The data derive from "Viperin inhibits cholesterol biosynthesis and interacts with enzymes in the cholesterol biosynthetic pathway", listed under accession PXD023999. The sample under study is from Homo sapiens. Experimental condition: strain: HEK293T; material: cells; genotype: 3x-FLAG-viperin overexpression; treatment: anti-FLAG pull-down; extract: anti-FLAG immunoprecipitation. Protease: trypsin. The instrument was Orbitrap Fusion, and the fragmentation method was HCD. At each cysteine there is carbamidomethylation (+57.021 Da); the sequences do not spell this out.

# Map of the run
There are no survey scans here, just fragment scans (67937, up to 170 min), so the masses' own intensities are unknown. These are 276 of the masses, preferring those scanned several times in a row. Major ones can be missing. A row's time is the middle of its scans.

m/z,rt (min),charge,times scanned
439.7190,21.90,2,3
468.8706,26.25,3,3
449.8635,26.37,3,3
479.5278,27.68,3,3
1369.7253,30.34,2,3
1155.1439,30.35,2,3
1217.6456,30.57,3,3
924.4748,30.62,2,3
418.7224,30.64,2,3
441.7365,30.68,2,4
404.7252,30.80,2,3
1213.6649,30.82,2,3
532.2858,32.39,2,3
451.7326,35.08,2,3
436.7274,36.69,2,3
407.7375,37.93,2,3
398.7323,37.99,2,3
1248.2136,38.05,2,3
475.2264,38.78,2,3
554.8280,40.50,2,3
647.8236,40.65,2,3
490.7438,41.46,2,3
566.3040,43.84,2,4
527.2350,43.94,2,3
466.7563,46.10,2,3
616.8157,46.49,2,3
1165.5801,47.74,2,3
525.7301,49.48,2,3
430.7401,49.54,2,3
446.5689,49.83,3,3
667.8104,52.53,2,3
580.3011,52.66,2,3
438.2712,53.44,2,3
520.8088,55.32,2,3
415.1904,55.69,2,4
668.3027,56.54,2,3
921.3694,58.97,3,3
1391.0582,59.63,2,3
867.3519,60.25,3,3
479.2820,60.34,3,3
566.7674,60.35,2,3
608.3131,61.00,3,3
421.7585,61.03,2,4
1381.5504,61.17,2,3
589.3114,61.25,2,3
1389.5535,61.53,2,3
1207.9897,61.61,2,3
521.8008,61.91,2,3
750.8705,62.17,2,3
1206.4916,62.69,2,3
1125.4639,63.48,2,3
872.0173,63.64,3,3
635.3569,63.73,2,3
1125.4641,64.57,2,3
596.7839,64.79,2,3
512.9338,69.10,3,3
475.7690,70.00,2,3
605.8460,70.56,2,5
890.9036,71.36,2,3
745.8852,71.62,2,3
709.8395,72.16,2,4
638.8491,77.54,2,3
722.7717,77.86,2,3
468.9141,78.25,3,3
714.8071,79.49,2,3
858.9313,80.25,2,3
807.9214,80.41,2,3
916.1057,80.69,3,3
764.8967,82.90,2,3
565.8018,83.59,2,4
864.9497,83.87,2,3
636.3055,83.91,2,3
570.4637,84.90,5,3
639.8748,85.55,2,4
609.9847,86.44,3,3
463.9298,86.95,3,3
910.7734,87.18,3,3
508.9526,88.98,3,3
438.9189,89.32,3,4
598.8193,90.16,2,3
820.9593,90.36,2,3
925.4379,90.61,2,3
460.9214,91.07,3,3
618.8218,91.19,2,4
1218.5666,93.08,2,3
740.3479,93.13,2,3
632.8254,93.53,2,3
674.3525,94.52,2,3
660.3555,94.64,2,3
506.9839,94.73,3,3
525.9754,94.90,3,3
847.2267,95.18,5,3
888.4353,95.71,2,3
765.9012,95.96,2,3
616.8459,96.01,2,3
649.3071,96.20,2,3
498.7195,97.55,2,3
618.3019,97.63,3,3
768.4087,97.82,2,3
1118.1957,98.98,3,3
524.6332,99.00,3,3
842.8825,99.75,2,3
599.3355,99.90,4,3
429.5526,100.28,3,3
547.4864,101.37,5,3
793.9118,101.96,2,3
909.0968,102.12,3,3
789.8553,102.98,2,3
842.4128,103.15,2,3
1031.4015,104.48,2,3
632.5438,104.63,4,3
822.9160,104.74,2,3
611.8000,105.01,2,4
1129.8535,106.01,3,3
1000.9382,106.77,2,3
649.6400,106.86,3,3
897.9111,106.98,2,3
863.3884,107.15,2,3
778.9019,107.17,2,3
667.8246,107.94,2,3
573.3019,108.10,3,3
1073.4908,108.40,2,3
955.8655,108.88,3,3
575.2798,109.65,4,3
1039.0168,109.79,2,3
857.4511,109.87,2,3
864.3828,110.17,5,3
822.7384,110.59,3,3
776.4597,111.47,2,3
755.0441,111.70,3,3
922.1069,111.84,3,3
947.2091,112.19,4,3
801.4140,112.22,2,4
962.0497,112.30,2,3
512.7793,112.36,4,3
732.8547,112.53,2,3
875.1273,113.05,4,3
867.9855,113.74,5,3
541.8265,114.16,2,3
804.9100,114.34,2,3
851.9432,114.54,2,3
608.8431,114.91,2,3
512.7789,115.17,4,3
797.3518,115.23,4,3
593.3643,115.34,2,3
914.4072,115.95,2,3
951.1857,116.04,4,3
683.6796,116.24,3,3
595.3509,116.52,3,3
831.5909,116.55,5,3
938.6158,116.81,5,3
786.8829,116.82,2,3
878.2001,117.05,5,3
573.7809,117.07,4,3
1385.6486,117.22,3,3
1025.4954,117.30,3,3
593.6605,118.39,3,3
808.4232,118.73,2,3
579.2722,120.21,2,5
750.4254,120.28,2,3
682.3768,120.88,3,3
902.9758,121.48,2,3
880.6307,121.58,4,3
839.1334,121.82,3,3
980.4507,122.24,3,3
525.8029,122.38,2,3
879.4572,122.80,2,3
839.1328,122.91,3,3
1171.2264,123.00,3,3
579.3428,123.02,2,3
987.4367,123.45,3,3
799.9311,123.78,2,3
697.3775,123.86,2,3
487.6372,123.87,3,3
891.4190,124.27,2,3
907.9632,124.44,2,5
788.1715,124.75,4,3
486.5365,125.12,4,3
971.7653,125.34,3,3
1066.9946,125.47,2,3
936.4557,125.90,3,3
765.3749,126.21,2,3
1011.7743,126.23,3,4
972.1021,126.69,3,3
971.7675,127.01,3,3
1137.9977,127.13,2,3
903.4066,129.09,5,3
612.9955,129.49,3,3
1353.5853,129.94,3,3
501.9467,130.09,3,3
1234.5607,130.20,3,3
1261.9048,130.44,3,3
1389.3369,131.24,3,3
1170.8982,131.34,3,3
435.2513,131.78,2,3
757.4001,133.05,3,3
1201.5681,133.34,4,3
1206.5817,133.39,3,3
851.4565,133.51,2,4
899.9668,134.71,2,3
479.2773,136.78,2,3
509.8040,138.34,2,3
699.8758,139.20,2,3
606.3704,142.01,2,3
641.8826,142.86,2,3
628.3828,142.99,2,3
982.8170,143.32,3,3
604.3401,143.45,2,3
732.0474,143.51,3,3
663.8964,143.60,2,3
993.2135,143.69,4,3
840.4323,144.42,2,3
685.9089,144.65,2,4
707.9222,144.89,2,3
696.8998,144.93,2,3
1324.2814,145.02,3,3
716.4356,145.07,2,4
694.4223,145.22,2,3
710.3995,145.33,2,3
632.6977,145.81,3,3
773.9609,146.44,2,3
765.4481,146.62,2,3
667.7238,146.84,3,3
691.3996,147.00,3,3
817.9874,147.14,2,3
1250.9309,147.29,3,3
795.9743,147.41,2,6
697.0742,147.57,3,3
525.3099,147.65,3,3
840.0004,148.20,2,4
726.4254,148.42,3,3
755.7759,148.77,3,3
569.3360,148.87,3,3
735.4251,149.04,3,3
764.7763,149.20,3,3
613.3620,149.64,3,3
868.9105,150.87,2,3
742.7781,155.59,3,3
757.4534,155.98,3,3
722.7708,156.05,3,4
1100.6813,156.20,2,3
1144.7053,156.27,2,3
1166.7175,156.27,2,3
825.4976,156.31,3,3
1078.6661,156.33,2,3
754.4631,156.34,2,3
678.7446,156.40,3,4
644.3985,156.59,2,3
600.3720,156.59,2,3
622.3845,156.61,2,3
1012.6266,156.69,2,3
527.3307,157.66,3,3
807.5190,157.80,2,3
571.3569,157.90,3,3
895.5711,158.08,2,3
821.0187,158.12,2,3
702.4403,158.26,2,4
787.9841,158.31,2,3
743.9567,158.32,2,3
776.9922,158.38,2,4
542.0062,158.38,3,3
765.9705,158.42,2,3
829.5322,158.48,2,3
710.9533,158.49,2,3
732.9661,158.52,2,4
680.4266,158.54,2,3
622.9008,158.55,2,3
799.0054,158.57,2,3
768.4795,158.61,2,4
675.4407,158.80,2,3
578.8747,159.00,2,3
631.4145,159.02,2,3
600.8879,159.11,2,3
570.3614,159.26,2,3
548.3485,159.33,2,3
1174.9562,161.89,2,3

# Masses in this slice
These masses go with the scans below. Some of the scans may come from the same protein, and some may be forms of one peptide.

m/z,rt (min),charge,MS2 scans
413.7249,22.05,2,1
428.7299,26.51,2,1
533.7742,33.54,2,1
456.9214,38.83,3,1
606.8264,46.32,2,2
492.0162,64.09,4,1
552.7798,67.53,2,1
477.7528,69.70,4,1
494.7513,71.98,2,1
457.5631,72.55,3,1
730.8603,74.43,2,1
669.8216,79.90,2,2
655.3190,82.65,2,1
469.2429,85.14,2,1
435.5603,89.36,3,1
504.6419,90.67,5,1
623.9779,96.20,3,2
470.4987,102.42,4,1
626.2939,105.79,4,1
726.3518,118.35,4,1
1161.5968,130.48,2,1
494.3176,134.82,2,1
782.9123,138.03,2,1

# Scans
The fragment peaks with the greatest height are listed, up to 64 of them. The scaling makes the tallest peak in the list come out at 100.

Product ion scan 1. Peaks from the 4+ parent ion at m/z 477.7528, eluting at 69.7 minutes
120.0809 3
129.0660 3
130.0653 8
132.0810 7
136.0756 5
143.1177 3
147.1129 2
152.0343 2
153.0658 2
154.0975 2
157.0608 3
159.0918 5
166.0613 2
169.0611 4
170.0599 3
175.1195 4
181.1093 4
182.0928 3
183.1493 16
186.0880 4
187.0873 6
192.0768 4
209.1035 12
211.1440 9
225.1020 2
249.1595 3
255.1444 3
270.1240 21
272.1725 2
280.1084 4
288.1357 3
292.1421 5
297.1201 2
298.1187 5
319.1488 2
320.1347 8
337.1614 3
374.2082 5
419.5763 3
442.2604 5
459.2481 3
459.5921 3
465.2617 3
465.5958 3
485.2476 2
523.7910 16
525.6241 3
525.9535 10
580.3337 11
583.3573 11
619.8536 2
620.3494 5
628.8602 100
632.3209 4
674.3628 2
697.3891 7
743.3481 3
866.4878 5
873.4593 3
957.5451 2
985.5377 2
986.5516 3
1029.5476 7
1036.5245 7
Identified fragments:
ion	m/z
y11(2+)	628.8602
y9(2+)	523.7910
internal-PL-CO	183.1493
internal-AH	209.1035
y10(2+)	580.3337
y5	583.3573
internal-PL	211.1440
y12(2+)	697.3891
y9-NH3	1029.5476
y8(2+)	442.2604
immonium Y	136.0756
immonium W	159.0918
y11-NH3(2+)	620.3494
y8-NH3	866.4878
internal-PLY	374.2082
b2-H2O	298.1187
y1	175.1195
internal-AH-CO	181.1093
y2-NH3	255.1444
y12(3+) M+1	465.5958
y12(3+)	465.2617
internal-QAH	337.1614
y11(3+)	419.5763
a2	288.1357
y2	272.1725
internal-PLYGSR	674.3628
y11-H2O(2+)	619.8536
Proposed peptide: EWQAHPLYGSRPTLPR [almost certain, 99%]
Source protein: Prenylcysteine oxidase 1-like (PCYOX1L, Q8NBM8)

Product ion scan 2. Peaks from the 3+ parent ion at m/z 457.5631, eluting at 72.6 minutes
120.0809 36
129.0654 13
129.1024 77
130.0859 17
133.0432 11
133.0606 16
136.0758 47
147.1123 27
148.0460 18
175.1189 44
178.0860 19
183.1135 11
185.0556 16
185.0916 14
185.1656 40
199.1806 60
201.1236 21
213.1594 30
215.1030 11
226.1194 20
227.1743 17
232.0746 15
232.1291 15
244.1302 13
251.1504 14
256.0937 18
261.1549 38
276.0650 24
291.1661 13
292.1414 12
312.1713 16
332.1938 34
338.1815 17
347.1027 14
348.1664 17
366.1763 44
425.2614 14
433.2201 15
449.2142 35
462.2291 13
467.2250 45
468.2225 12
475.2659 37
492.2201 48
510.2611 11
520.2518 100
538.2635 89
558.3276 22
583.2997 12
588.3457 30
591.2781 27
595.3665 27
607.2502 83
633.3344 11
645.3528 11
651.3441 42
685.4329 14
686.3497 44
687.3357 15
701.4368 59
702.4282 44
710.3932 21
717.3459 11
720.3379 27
Identified fragments:
ion	m/z
b9(2+)	520.2518
b5	538.2635
y5	607.2502
y1-H2O	129.1024
y4	492.2201
b4	467.2250
b3	366.1763
b6	651.3441
y2	261.1549
b4-H2O	449.2142
y3	332.1938
y1	147.1123
y6	720.3379
a2	201.1236
y1-NH3	130.0859
a3	338.1815
b3-H2O	348.1664
internal-DCA	347.1027
y2-NH3	244.1302
immonium C(cam)	133.0432
b6-H2O	633.3344
Proposed peptide: DIHTALLDCANK [almost certain, 99%]
Source protein: Mediator of RNA polymerase II transcription subunit 29 (MED29, Q9NX70)

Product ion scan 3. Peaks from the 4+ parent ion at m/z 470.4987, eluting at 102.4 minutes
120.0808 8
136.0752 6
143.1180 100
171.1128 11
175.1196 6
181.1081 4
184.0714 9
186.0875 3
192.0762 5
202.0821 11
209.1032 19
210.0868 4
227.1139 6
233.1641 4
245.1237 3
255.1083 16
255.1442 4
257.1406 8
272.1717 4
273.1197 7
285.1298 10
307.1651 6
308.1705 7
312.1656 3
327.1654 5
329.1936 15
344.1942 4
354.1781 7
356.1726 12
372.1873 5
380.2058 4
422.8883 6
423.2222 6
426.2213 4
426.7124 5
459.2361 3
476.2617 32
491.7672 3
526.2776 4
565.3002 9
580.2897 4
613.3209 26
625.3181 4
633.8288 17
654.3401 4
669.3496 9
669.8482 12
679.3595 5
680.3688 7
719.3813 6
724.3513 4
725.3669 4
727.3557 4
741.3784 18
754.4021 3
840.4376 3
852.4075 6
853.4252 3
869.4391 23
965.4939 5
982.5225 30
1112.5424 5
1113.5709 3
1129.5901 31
Identified fragments:
ion	m/z
a2	143.1180
y4	476.2617
y9	1129.5901
y8	982.5225
y7	869.4391
internal-AH	209.1032
y6	741.3784
b13(2+)	633.8288
y3	329.1936
internal-AHF	356.1726
y11(2+) M+1	669.8482
b2	171.1128
internal-GGS	202.0821
y11(2+)	669.3496
y9(2+)	565.3002
internal-GGS-H2O	184.0714
immonium F	120.0808
internal-VAH	308.1705
internal-GGSA	273.1197
b5-H2O	354.1781
y7-NH3	852.4075
y10(3+) M+1	423.2222
y5(2+)	307.1651
y10(3+)	422.8883
y1	175.1196
y7-NH3(2+)	426.7124
b5	372.1873
y8-NH3	965.4939
y6-NH3	724.3513
internal-HFLQ	526.2776
b13-NH3(2+)	625.3181
y2-NH3	255.1442
internal-AH-CO	181.1081
a5	344.1942
y2	272.1717
y13(2+)	754.4021
y4-NH3	459.2361
y3-NH3	312.1656
y8(2+)	491.7672
Proposed peptide: GIGGSAVAHFLQQHFGPR [almost certain, 99%]
Source protein: Prenylcysteine oxidase 1-like (PCYOX1L, Q8NBM8)

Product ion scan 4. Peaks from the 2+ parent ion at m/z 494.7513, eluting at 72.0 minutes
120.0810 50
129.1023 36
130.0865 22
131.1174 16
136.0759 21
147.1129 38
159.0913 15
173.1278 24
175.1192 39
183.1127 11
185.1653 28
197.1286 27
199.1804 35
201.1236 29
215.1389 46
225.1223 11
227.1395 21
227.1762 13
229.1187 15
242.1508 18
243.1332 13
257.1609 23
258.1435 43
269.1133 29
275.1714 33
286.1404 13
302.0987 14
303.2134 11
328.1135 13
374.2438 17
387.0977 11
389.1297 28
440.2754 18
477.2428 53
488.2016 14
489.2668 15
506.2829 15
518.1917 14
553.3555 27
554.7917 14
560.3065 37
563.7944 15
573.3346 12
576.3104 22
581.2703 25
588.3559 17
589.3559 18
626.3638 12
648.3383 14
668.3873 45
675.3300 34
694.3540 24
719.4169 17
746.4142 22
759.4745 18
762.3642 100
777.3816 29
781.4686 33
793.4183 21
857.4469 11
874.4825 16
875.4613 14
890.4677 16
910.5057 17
Identified fragments:
ion	m/z
y7	762.3642
y2-NH3	258.1435
y1	147.1129
y5	560.3065
y1-H2O	129.1023
y6	675.3300
y2	275.1714
internal-SDAD	389.1297
y2-H2O	257.1609
y1-NH3	130.0865
b2	227.1395
y3	374.2438
y4	489.2668
internal-DAD	302.0987
internal-ADV	286.1404
y8-H2O	857.4469
Proposed peptide: (ac)-ALSDADVQK [almost certain, 99%]
Source protein: V-type proton ATPase subunit E 1 (ATP6V1E1, P36543)

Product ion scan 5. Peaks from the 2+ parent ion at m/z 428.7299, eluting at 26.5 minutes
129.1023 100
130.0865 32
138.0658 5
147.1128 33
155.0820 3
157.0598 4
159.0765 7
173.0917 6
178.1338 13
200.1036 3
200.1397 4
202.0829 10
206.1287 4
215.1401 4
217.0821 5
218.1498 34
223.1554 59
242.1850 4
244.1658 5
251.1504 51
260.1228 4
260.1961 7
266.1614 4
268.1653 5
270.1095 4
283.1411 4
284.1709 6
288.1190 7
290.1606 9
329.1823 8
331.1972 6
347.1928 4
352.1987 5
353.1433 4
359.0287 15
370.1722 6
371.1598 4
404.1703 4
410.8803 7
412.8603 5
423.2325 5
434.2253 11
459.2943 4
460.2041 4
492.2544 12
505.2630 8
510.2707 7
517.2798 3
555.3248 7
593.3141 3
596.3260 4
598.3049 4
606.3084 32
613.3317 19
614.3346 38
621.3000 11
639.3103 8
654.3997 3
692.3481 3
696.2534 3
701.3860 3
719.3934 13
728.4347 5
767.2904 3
Identified fragments:
ion	m/z
y1-H2O	129.1023
a2	223.1554
b2	251.1504
y2	218.1498
y1	147.1128
y1-NH3	130.0865
y6	606.3084
y7	719.3934
b5-H2O	492.2544
y4	434.2253
b6-H2O	621.3000
b6	639.3103
y3-H2O	329.1823
y5	505.2630
internal-ASE	288.1190
b5	510.2707
internal-AS	159.0765
internal-TA	173.0917
internal-SE	217.0821
b3	352.1987
b4	423.2325
y3	347.1928
internal-ASE-H2O	270.1095
internal-LT	215.1401
y2-H2O	200.1397
internal-TAS	260.1228
y7-H2O	701.3860
internal-TA-H2O	155.0820
Proposed peptide: HLTASEAK [almost certain, 99%]
Source protein: Flap endonuclease 1 (FEN1, P39748)

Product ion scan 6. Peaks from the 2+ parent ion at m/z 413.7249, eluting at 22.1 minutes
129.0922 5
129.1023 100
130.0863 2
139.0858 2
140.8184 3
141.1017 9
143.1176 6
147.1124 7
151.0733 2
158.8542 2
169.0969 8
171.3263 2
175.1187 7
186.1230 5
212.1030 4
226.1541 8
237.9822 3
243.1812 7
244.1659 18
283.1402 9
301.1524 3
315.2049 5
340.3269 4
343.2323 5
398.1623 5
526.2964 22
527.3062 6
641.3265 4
Identified fragments:
ion	m/z
y1-H2O	129.1023
y5	526.2964
y2	244.1659
b3-H2O	283.1402
y2-H2O	226.1541
b2-NH3	169.0969
y1	147.1124
y3	315.2049
b2	186.1230
y6	641.3265
b3	301.1524
y1-NH3	130.0863
Proposed peptide: GKDPNAPK [almost certain, 99%]
Source protein: FACT complex subunit SSRP1 (SSRP1, Q08945)

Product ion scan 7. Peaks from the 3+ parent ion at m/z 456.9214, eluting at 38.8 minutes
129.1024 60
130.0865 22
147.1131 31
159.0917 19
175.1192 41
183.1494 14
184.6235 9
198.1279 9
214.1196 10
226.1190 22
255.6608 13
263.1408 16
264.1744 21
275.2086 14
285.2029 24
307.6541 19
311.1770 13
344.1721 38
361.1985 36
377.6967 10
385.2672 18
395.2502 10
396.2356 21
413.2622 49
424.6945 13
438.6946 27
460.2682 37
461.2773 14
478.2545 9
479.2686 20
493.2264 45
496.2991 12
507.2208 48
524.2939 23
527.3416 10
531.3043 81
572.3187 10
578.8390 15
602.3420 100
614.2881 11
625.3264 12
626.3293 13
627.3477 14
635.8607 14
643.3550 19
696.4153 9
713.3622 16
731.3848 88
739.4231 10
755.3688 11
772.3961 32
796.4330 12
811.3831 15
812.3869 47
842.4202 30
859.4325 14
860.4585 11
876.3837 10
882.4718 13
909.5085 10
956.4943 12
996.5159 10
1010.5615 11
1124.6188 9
Identified fragments:
ion	m/z
y5	602.3420
y6	731.3848
y4	531.3043
b3	413.2622
y1	175.1192
y2-NH3	344.1721
y3	460.2682
y2	361.1985
y7-NH3	842.4202
b2	285.2029
internal-QP	226.1190
b3-NH3	396.2356
immonium W	159.0917
a3	385.2672
b5-NH3(2+)	311.1770
b4(2+)	255.6608
y8	956.4943
b3-H2O	395.2502
b3-H2O(2+)	198.1279
Proposed peptide: RKQPQEAAVWR [almost certain, 99%]
Source protein: Prenylcysteine oxidase 1-like (PCYOX1L, Q8NBM8)

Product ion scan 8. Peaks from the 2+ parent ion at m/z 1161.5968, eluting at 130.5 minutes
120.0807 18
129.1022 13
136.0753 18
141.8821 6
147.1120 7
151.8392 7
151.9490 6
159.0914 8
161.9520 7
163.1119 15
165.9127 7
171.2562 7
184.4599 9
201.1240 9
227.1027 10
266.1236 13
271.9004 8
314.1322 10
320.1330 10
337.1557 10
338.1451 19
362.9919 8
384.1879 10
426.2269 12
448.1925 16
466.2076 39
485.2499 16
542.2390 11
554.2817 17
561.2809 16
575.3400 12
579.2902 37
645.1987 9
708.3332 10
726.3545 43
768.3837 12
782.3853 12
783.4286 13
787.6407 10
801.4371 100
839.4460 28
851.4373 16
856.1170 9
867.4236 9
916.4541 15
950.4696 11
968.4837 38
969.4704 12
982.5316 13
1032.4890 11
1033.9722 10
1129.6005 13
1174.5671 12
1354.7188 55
Identified fragments:
ion	m/z
y7	801.4371
y12	1354.7188
b6	726.3545
b4	466.2076
b8	968.4837
b5	579.2902
b7	839.4460
b3	338.1451
immonium F	120.0807
internal-PEVLD	554.2817
b4-H2O	448.1925
b5-H2O	561.2809
y8	916.4541
y7-H2O	783.4286
internal-HQ	266.1236
y1-H2O	129.1022
y5	575.3400
b8-H2O	950.4696
internal-PES	314.1322
internal-EP	227.1027
b3-H2O	320.1330
b6-H2O	708.3332
y1	147.1120
Proposed peptide: EAHQLFLEPEVLDPESVELK [almost certain, 99%]
Source protein: Flap endonuclease 1 (FEN1, P39748)

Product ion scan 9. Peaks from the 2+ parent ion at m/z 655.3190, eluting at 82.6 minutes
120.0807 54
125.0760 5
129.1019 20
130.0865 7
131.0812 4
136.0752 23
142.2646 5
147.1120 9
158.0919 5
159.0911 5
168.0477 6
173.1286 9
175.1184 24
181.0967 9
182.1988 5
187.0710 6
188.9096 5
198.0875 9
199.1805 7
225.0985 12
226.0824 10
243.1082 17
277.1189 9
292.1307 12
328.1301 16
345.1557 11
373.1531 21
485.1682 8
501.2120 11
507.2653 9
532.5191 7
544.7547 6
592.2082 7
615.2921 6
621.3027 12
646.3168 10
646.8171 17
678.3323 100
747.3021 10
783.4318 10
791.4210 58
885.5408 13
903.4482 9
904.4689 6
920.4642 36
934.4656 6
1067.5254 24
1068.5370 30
Identified fragments:
ion	m/z
y6	678.3323
y7	791.4210
immonium F	120.0807
y8	920.4642
y9 M+1	1068.5370
y9	1067.5254
y1	175.1184
b3-NH3	373.1531
b2	243.1082
b2-H2O	225.0985
y5	621.3027
b4-H2O	501.2120
precursor-H2O(2+)	646.3168
b2-NH3	226.0824
internal-FE	277.1189
y4	507.2653
y1-NH3	158.0919
Proposed peptide: QNFEIGNNFAR [almost certain, 99%]
Source protein: Dedicator of cytokinesis protein 7 (DOCK7, Q96N67)

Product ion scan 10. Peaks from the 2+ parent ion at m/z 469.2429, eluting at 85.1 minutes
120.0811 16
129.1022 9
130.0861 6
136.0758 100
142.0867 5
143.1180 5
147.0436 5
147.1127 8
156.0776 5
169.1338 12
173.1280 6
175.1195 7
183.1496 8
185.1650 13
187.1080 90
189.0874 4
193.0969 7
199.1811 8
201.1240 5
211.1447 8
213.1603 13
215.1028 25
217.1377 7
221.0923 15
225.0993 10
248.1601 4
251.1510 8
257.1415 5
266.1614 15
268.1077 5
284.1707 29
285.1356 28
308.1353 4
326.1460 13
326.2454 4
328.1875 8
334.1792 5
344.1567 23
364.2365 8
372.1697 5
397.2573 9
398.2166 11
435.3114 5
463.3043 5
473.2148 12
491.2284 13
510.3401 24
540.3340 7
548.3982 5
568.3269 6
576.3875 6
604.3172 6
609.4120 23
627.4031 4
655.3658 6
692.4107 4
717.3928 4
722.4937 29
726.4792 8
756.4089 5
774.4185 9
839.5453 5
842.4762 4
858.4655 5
Identified fragments:
ion	m/z
immonium Y	136.0758
y3	344.1567
immonium F	120.0811
b2	221.0923
y4	491.2284
y3-H2O	326.1460
y4-H2O	473.2148
y7	774.4185
a2	193.0969
y5	604.3172
internal-FHS	372.1697
b3	334.1792
y7-H2O	756.4089
y6	717.3928
y2-H2O	189.0874
Proposed peptide: YGLIFHST [almost certain, 99%]
Source protein: Nucleolar protein 56 (NOP56, O00567)

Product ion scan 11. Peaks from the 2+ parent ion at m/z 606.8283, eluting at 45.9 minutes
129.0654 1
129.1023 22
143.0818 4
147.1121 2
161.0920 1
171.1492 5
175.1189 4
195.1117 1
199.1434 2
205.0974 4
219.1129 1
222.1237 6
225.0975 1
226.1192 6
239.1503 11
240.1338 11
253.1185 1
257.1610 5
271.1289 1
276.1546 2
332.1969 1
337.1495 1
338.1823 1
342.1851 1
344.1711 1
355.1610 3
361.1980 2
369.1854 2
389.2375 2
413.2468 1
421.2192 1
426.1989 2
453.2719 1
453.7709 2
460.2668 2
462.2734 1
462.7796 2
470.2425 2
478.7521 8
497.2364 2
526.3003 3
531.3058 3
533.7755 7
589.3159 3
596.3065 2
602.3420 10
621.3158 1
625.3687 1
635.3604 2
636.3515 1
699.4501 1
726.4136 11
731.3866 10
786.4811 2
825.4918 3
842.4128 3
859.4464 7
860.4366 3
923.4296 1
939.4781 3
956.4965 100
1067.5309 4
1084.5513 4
Against scan 7, the neutral mass is about 156.10 Da lighter. Recurring here: that scan's y1, y2, y3, y4, y5, y6 and y8. Shifted by that mass: that scan's b3 to 257.1610 (b2 here).
Identified fragments:
ion	m/z
y8	956.4965
b2-H2O	239.1503
b2-NH3	240.1338
y5	602.3420
y6	731.3866
y8(2+)	478.7521
y7	859.4464
y9-H2O(2+)	533.7755
internal-QP	226.1192
b2	257.1610
internal-AA	143.0818
y1	175.1189
y9	1084.5513
y9-NH3	1067.5309
y4	531.3058
y8-NH3	939.4781
y7-NH3	842.4128
internal-PQE	355.1610
y2	361.1980
internal-PQEAAV	596.3065
internal-PQEAA	497.2364
y3	460.2668
y8-NH3(2+)	470.2425
internal-PQEA	426.1989
y7-H2O(2+)	421.2192
y2-NH3	344.1711
internal-PQE-H2O	337.1495
Proposed peptide: KQPQEAAVWR [almost certain, 99%]
Source protein: Prenylcysteine oxidase 1-like (PCYOX1L, Q8NBM8)

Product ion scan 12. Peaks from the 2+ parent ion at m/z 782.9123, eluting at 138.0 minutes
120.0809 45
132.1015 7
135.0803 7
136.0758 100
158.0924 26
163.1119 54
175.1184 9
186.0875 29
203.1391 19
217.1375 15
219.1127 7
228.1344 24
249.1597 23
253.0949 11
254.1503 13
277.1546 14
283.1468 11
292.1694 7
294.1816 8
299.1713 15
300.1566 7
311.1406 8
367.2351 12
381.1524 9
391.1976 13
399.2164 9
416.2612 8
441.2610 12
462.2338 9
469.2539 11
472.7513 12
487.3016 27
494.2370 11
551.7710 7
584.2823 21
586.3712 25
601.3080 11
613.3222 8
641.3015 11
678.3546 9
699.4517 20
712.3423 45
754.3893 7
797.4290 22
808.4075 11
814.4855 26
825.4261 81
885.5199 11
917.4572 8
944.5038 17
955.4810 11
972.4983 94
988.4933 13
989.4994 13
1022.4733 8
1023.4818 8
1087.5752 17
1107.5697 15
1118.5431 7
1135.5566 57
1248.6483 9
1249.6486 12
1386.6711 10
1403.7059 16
Identified fragments:
ion	m/z
immonium Y	136.0758
b8	972.4983
b7	825.4261
b9	1135.5566
immonium F	120.0809
b6	712.3423
internal-NA	186.0875
internal-NA-CO	158.0924
internal-LN	228.1344
internal-YL-CO	249.1597
a7	797.4290
b5	584.2823
y2	203.1391
a8	944.5038
y3-H2O	299.1713
a9	1107.5697
internal-YL	277.1546
internal-YLN	391.1976
a4	441.2610
b10 M+1	1249.6486
b4	469.2539
internal-FY-CO	283.1468
internal-LHDQ	494.2370
internal-HD	253.0949
b10	1248.6483
internal-HDQ	381.1524
internal-YLNA	462.2338
internal-FY	311.1406
b2	219.1127
y3-NH3	300.1566
y1	132.1015
Proposed peptide: FALHDQLFYLNAL [almost certain, 99%]
Source protein: Prenylcysteine oxidase 1-like (PCYOX1L, Q8NBM8)

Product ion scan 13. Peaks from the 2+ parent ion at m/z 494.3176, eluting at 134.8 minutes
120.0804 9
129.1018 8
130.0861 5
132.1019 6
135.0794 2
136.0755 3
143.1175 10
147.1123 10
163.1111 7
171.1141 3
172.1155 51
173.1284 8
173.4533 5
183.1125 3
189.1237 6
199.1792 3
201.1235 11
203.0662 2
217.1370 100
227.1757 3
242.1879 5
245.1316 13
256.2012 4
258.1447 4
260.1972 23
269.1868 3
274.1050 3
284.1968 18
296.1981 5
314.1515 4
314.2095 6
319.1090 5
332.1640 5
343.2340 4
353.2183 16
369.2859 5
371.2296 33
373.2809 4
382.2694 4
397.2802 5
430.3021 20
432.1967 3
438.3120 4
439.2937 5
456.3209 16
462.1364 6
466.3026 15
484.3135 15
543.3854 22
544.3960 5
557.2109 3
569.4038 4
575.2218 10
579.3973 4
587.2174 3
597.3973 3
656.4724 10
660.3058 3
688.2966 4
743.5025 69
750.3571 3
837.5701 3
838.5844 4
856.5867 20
Identified fragments:
ion	m/z
a2	217.1370
y7	743.5025
internal-SLLG	371.2296
y2	260.1972
y5	543.3854
y4	430.3021
y8	856.5867
internal-LLG	284.1968
b2	245.1316
internal-LS	201.1235
y1	147.1123
internal-LG-CO	143.1175
y6	656.4724
y1-H2O	129.1018
internal-LS-CO	173.1284
internal-LSL	314.2095
y1-NH3	130.0861
y2-H2O	242.1879
internal-LLGI	397.2802
internal-LSL-H2O	296.1981
b3	332.1640
b3-H2O	314.1515
y3	373.2809
internal-LL	227.1757
internal-LS-H2O	183.1125
internal-LL-CO	199.1792
internal-LG	171.1141
Proposed peptide: MLSLLGILK [almost certain, 99%]
Source protein: Intraflagellar transport protein 81 homolog (IFT81, Q8WYA0)

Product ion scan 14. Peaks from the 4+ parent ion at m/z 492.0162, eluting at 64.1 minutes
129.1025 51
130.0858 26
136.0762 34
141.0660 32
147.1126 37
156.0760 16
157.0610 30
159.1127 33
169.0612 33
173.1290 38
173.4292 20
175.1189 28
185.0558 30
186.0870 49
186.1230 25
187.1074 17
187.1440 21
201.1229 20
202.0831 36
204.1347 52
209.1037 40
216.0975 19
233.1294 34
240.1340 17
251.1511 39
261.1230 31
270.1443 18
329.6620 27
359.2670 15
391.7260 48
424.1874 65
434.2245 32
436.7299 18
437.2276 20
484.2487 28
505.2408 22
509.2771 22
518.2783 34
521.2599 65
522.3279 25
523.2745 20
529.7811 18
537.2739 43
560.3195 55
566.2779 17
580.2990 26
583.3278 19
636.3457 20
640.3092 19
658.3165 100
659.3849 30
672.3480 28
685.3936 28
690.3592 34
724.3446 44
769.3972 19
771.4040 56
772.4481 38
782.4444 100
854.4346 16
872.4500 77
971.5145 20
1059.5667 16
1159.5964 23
Identified fragments:
ion	m/z
y6	658.3165
y8	872.4500
y5	521.2599
y7	771.4040
y2	204.1347
y1-H2O	129.1025
b2	186.0870
y4-NH3(2+)	209.1037
y1	147.1126
b5-NH3	518.2783
b7-NH3	690.3592
b2-NH3	169.0612
y4	434.2245
y6(2+)	329.6620
y1-NH3	130.0858
y11(2+)	580.2990
y2-H2O	186.1230
y11	1159.5964
y9	971.5145
y15(3+)	523.2745
y8(2+) M+1	437.2276
y6-H2O	640.3092
y8(2+)	436.7299
y10(2+)	529.7811
y2-NH3	187.1074
y8-H2O	854.4346
Proposed peptide: ANVIHATVTSVTLHSTEGK [almost certain, 99%]
Source protein: Prenylcysteine oxidase 1-like (PCYOX1L, Q8NBM8)
Likely also present: SNPYYIVK, 2+, precursor 492.26. Ions: b2 202.0831, y3 359.2670, y4 522.3279, y5 685.3936, y6 782.4444

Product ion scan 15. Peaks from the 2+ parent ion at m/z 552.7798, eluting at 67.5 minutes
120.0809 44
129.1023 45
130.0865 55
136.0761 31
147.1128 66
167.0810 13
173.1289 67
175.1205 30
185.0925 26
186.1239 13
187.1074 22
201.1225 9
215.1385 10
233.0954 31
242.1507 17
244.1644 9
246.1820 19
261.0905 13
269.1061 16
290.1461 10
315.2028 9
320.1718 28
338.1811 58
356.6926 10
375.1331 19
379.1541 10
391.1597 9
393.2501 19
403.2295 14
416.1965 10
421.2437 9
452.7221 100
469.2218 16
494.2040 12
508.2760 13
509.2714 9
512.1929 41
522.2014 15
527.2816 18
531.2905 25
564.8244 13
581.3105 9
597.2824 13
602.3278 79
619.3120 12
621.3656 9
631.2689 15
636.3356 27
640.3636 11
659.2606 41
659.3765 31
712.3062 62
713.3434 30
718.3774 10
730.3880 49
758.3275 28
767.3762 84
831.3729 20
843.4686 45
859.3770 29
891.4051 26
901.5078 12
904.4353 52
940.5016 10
Identified fragments:
ion	m/z
y7(2+)	452.7221
y6	767.3762
a2	173.1289
y1	147.1128
b6	712.3062
b3	338.1811
y1-NH3	130.0865
y7	904.4353
y1-H2O	129.1023
immonium F	120.0809
internal-HMQD	512.1929
b7	859.3770
b3-H2O	320.1718
y5	636.3356
internal-MQD	375.1331
y2	246.1820
y3	393.2501
internal-HM	269.1061
b4	469.2218
internal-MQDF	522.2014
y4	508.2760
b5	597.2824
y5-NH3	619.3120
internal-QDF	391.1597
b2	201.1225
Proposed peptide: SLHMQDFVK [almost certain, 99%]
Source protein: Prenylcysteine oxidase 1-like (PCYOX1L, Q8NBM8)

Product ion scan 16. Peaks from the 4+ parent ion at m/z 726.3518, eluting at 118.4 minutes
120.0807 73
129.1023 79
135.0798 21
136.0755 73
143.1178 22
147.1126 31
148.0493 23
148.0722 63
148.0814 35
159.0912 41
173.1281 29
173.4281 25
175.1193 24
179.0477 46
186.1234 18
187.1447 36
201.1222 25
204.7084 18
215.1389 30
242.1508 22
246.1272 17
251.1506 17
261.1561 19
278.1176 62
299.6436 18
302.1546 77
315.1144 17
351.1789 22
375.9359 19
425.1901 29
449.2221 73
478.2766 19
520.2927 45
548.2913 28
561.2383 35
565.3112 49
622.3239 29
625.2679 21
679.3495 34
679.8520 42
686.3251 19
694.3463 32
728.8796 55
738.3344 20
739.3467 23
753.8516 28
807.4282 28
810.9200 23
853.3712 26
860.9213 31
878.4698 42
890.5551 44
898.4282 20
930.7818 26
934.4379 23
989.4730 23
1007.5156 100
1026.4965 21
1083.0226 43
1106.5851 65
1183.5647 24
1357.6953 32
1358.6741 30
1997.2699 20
Identified fragments:
ion	m/z
y9	1007.5156
immonium F	120.0807
immonium Y	136.0755
y10	1106.5851
y14(2+)	728.8796
y5	565.3112
y20(2+)	1083.0226
y8	878.4698
y13(2+) M+1	679.8520
a2	187.1447
y13(2+)	679.3495
y6	694.3463
y13	1357.6953
y16(2+)	860.9213
b2	215.1389
y11(2+)	622.3239
y7	807.4282
y5-NH3	548.2913
y1	175.1193
internal-VGGH	351.1789
y19(2+)	1026.4965
b7	738.3344
y4	478.2766
Proposed peptide: LTDDGHVLDSETYVGGHVEALESGVFR [almost certain, 99%]
Source protein: DNA polymerase epsilon catalytic subunit A (POLE, Q07864)

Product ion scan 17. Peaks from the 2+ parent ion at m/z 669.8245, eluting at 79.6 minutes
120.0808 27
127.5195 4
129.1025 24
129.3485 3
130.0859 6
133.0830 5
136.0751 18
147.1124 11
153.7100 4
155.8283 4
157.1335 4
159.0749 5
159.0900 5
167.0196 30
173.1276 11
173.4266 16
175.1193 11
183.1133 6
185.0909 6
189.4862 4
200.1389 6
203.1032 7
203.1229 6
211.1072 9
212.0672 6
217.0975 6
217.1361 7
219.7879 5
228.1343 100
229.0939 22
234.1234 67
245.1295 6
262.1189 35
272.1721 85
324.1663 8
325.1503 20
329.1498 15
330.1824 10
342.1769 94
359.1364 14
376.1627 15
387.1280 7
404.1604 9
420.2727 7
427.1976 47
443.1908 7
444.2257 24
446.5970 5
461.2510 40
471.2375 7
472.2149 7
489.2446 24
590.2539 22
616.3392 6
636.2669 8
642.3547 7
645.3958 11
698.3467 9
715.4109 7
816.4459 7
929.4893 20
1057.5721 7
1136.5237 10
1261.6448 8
Identified fragments: no assignments
Proposed peptide: unidentified

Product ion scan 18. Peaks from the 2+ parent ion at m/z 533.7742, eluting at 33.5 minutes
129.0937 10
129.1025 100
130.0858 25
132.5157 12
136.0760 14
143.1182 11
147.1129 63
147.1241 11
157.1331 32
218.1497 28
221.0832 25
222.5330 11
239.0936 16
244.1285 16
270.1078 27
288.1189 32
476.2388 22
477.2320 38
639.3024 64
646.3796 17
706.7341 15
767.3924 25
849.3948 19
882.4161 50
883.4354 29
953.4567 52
Identified fragments:
ion	m/z
y1-H2O	129.1025
y5	639.3024
y1	147.1129
y8	953.4567
y7	882.4161
y8(2+)	477.2320
a2	157.1331
y2	218.1497
y1-NH3	130.0858
y6	767.3924
y4	476.2388
b7	849.3948
internal-DK	244.1285
immonium Y	136.0760
Proposed peptide: LADKYEEAK [almost certain, 99%]
Source protein: Nuclear pore complex protein Nup88 (NUP88, Q99567)

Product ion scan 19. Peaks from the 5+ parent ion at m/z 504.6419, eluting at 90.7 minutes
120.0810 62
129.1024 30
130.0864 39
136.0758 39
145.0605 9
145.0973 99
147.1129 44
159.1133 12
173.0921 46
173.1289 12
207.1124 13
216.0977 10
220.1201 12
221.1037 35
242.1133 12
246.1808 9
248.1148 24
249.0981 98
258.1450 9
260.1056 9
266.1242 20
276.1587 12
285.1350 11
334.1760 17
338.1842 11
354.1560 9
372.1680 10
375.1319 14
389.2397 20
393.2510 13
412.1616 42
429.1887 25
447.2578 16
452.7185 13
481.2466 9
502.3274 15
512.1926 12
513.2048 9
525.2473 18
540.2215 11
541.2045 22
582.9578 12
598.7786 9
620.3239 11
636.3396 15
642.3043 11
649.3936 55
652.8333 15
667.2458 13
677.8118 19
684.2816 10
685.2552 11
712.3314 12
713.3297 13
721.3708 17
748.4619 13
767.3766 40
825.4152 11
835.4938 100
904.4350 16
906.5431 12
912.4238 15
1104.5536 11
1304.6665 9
Relative to scan 15, this peptide measures about 1414.63 Da heavier. Recurring here: that scan's y1, y2, y3, y5, y6, y7 and y7(2+).
Identified fragments:
ion	m/z
b2-NH3	249.0981
immonium F	120.0810
y1	147.1129
b3-NH3	412.1616
y6	767.3766
y1-NH3	130.0864
immonium Y	136.0758
y1-H2O	129.1024
b3	429.1887
b2-H2O	248.1148
b4-NH3	541.2045
b2	266.1242
y12(2+)	721.3708
y7	904.4350
y11(2+)	652.8333
y5	636.3396
internal-MQD	375.1319
y3	393.2510
y7(2+)	452.7185
internal-HMQD	512.1926
y15(3+)	582.9578
internal-HSL	338.1842
b6-NH3	685.2552
b4-H2O	540.2215
internal-FH	285.1350
y9	1104.5536
internal-SGA	216.0977
b6-H2O	684.2816
internal-SFH	372.1680
y2	246.1808
y12(3+)	481.2466
internal-MQ	260.1056
y11	1304.6665
internal-SG	145.0605
internal-SFH-H2O	354.1560
Proposed peptide: QHYESGAASFHSLSLHMQDFVK [almost certain, 99%]
Source protein: Prenylcysteine oxidase 1-like (PCYOX1L, Q8NBM8)

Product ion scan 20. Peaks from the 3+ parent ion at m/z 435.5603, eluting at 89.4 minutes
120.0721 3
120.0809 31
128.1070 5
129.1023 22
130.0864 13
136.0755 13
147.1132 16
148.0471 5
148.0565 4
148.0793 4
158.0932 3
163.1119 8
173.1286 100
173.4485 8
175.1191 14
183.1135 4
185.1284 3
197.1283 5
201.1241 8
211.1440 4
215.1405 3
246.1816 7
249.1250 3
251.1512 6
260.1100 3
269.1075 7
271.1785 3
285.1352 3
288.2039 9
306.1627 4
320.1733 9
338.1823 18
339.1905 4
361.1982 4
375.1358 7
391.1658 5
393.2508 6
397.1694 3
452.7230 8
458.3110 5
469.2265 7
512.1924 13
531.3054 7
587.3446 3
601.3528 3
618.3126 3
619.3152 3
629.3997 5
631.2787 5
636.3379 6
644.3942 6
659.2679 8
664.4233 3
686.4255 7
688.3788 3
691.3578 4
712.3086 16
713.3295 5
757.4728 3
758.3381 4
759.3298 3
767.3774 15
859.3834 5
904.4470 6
Against scan 15, this peptide measures about 200.11 Da heavier. Shared peaks include that scan's b2, y1, y2, y3, y5, y6 and y7(2+).
Identified fragments:
ion	m/z
a2	173.1286
immonium F	120.0809
y1-H2O	129.1023
internal-SLH	338.1823
y1	147.1132
y6	767.3774
y1-NH3	130.0864
internal-HMQD	512.1924
internal-SLH-H2O	320.1733
b2	201.1241
y7(2+)	452.7230
internal-HM	269.1075
y2	246.1816
internal-MQD	375.1358
internal-SLHM	469.2265
y3	393.2508
y5	636.3379
internal-LH	251.1512
y3(2+)	197.1283
b2-H2O	183.1135
y5-NH3	619.3152
internal-HMQ	397.1694
Proposed peptide: SLSLHMQDFVK [almost certain, 99%]
Source protein: Prenylcysteine oxidase 1-like (PCYOX1L, Q8NBM8)

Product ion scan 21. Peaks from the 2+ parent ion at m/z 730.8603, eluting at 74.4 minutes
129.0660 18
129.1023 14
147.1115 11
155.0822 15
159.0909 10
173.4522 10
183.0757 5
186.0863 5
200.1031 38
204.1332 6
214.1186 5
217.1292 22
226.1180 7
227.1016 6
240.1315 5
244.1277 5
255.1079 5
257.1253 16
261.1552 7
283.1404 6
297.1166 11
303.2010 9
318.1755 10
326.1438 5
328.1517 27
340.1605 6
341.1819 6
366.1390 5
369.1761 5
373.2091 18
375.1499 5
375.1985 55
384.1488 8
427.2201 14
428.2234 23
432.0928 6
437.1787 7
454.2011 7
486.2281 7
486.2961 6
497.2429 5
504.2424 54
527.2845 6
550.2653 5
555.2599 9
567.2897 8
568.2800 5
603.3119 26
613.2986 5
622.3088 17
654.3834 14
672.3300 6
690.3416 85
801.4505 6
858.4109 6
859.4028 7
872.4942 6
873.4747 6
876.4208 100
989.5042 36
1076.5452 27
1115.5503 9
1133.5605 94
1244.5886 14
Identified fragments:
ion	m/z
y8	876.4208
y11	1133.5605
y7	690.3416
y4	375.1985
y5	504.2424
b3	200.1031
y9	989.5042
y10	1076.5452
y6	603.3119
b2	129.0660
y12-H2O(2+)	622.3088
internal-GAQ	257.1253
y12-NH3	1244.5886
y1-H2O	129.1023
y1	147.1115
immonium W	159.0909
y3	318.1755
y11-H2O	1115.5503
y8-NH3	859.4028
b6-H2O	454.2011
y5-H2O	486.2281
y2	261.1552
b9	858.4109
y7-H2O	672.3300
internal-QG	186.0863
y2-NH3	244.1277
Proposed peptide: AGAQGSLWSVEGGNK [almost certain, 99%]
Source protein: Prenylcysteine oxidase 1-like (PCYOX1L, Q8NBM8)

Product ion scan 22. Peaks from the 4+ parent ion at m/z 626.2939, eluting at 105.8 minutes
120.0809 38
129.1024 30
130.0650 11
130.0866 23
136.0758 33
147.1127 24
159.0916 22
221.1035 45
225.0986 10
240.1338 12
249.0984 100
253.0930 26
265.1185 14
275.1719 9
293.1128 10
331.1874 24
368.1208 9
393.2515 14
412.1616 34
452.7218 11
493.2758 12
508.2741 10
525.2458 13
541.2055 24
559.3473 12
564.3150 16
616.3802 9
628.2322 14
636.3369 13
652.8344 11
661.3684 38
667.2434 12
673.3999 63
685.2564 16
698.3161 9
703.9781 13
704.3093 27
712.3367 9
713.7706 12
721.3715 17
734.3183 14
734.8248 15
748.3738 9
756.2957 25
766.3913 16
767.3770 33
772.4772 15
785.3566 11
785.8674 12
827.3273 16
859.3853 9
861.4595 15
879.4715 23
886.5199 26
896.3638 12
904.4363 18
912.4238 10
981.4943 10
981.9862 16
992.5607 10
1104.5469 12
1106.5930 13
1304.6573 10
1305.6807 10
Against scan 19, the neutral mass is about 17.03 Da lighter. Shared peaks include that scan's y5, y6, y7, y7(2+), y9, y11, y11(2+) and y12(2+). Shifted by that mass: scan 19's b2 to 249.0984, b3 to 412.1616.
Identified fragments:
ion	m/z
b2	249.0984
a2	221.1035
immonium F	120.0809
b3	412.1616
y6	767.3770
immonium Y	136.0758
y1-H2O	129.1024
b19(3+) M+1	704.3093
b7	756.2957
y1	147.1127
b4	541.2055
y1-NH3	130.0866
y7	904.4363
y12(2+)	721.3715
b6	685.2564
b8	827.3273
b14-H2O(2+) M+1	734.8248
b5	628.2322
internal-YE-CO	265.1185
b14-H2O(2+)	734.3183
y3	393.2515
b19(3+)	703.9781
y5	636.3369
b9-H2O	896.3638
y9	1104.5469
b6-H2O	667.2434
y11(2+)	652.8344
y7(2+)	452.7218
y4	508.2741
y11	1304.6573
internal-YE	293.1128
internal-HS	225.0986
y18(2+)	981.4943
b16-H2O(2+)	859.3853
Proposed peptide: (pyro)-QHYESGAASFHSLSLHMQDFVK [almost certain, 99%]
Source protein: Prenylcysteine oxidase 1-like (PCYOX1L, Q8NBM8)

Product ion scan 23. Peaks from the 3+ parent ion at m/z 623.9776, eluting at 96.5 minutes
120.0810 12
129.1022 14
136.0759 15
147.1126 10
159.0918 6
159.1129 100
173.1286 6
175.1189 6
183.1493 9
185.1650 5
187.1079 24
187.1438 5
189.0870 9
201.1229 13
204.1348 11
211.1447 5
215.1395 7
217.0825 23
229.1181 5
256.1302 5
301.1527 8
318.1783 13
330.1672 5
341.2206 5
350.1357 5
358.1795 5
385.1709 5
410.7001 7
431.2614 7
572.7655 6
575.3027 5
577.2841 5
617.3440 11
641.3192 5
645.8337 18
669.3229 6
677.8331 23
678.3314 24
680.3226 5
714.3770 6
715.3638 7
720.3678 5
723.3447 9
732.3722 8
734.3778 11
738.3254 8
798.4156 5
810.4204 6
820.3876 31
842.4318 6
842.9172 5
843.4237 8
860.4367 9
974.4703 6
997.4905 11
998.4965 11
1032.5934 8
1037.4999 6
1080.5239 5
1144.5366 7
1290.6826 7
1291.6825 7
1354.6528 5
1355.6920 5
Identified fragments:
ion	m/z
a2	159.1129
b2	187.1079
y11(2+) M+1	678.3314
internal-SE	217.0825
y11(2+)	677.8331
y11-CH4SO(2+)	645.8337
y1-H2O	129.1022
y3	318.1783
y8 M+1	998.4965
y5	617.3440
y2	204.1348
y12(2+)	734.3778
y8	997.4905
y1	147.1126
internal-LP-CO	183.1493
internal-SE-CO	189.0870
y7	860.4367
internal-PIM(ox)HQD	738.3254
y3-NH3	301.1527
y6	732.3722
y9	1144.5366
y4	431.2614
y7-H2O	842.4318
y11-NH3(2+)	669.3229
immonium W	159.0918
y9(2+)	572.7655
b3-H2O	256.1302
y9-CH4SO	1080.5239
internal-SEL	330.1672
internal-LP	211.1447
y11	1354.6528
b4-H2O	385.1709
y6-NH3(2+)	358.1795
Proposed peptide: SVSELPIM(ox)HQDWLNGK [almost certain, 99%]

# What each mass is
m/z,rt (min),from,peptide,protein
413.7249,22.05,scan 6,GKDPNAPK,SSRP1
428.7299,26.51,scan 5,HLTASEAK,FEN1
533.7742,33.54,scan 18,LADKYEEAK,NUP88
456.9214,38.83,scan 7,RKQPQEAAVWR,PCYOX1L
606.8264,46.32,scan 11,KQPQEAAVWR,PCYOX1L
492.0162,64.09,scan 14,ANVIHATVTSVTLHSTEGK,PCYOX1L
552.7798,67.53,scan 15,SLHMQDFVK,PCYOX1L
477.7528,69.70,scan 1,EWQAHPLYGSRPTLPR,PCYOX1L
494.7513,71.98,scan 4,(ac)-ALSDADVQK,ATP6V1E1
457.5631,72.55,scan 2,DIHTALLDCANK,MED29
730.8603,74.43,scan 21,AGAQGSLWSVEGGNK,PCYOX1L
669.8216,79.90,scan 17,unknown,-
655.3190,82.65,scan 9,QNFEIGNNFAR,DOCK7
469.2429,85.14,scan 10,YGLIFHST,NOP56
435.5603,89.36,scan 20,SLSLHMQDFVK,PCYOX1L
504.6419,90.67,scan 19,QHYESGAASFHSLSLHMQDFVK,PCYOX1L
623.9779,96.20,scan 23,SVSELPIM(ox)HQDWLNGK,-
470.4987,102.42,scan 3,GIGGSAVAHFLQQHFGPR,PCYOX1L
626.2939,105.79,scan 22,(pyro)-QHYESGAASFHSLSLHMQDFVK,PCYOX1L
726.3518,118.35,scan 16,LTDDGHVLDSETYVGGHVEALESGVFR,POLE
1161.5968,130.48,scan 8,EAHQLFLEPEVLDPESVELK,FEN1
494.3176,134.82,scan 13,MLSLLGILK,IFT81
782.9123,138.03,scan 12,FALHDQLFYLNAL,PCYOX1L

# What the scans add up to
- Scans 1, 3, 7, 11, 12, 14, 15, 19, 20, 21 and 22: 10 peptides of Prenylcysteine oxidase 1-like (PCYOX1L, Q8NBM8). These scans cover residues 35-52, 75-96, 233-247, 259-277, 385-395 and 421-449 of its 494 residues.
- Scans 5 and 8: 2 peptides of Flap endonuclease 1 (FEN1, P39748). These scans cover residues 193-200 and 278-297 of its 380 residues.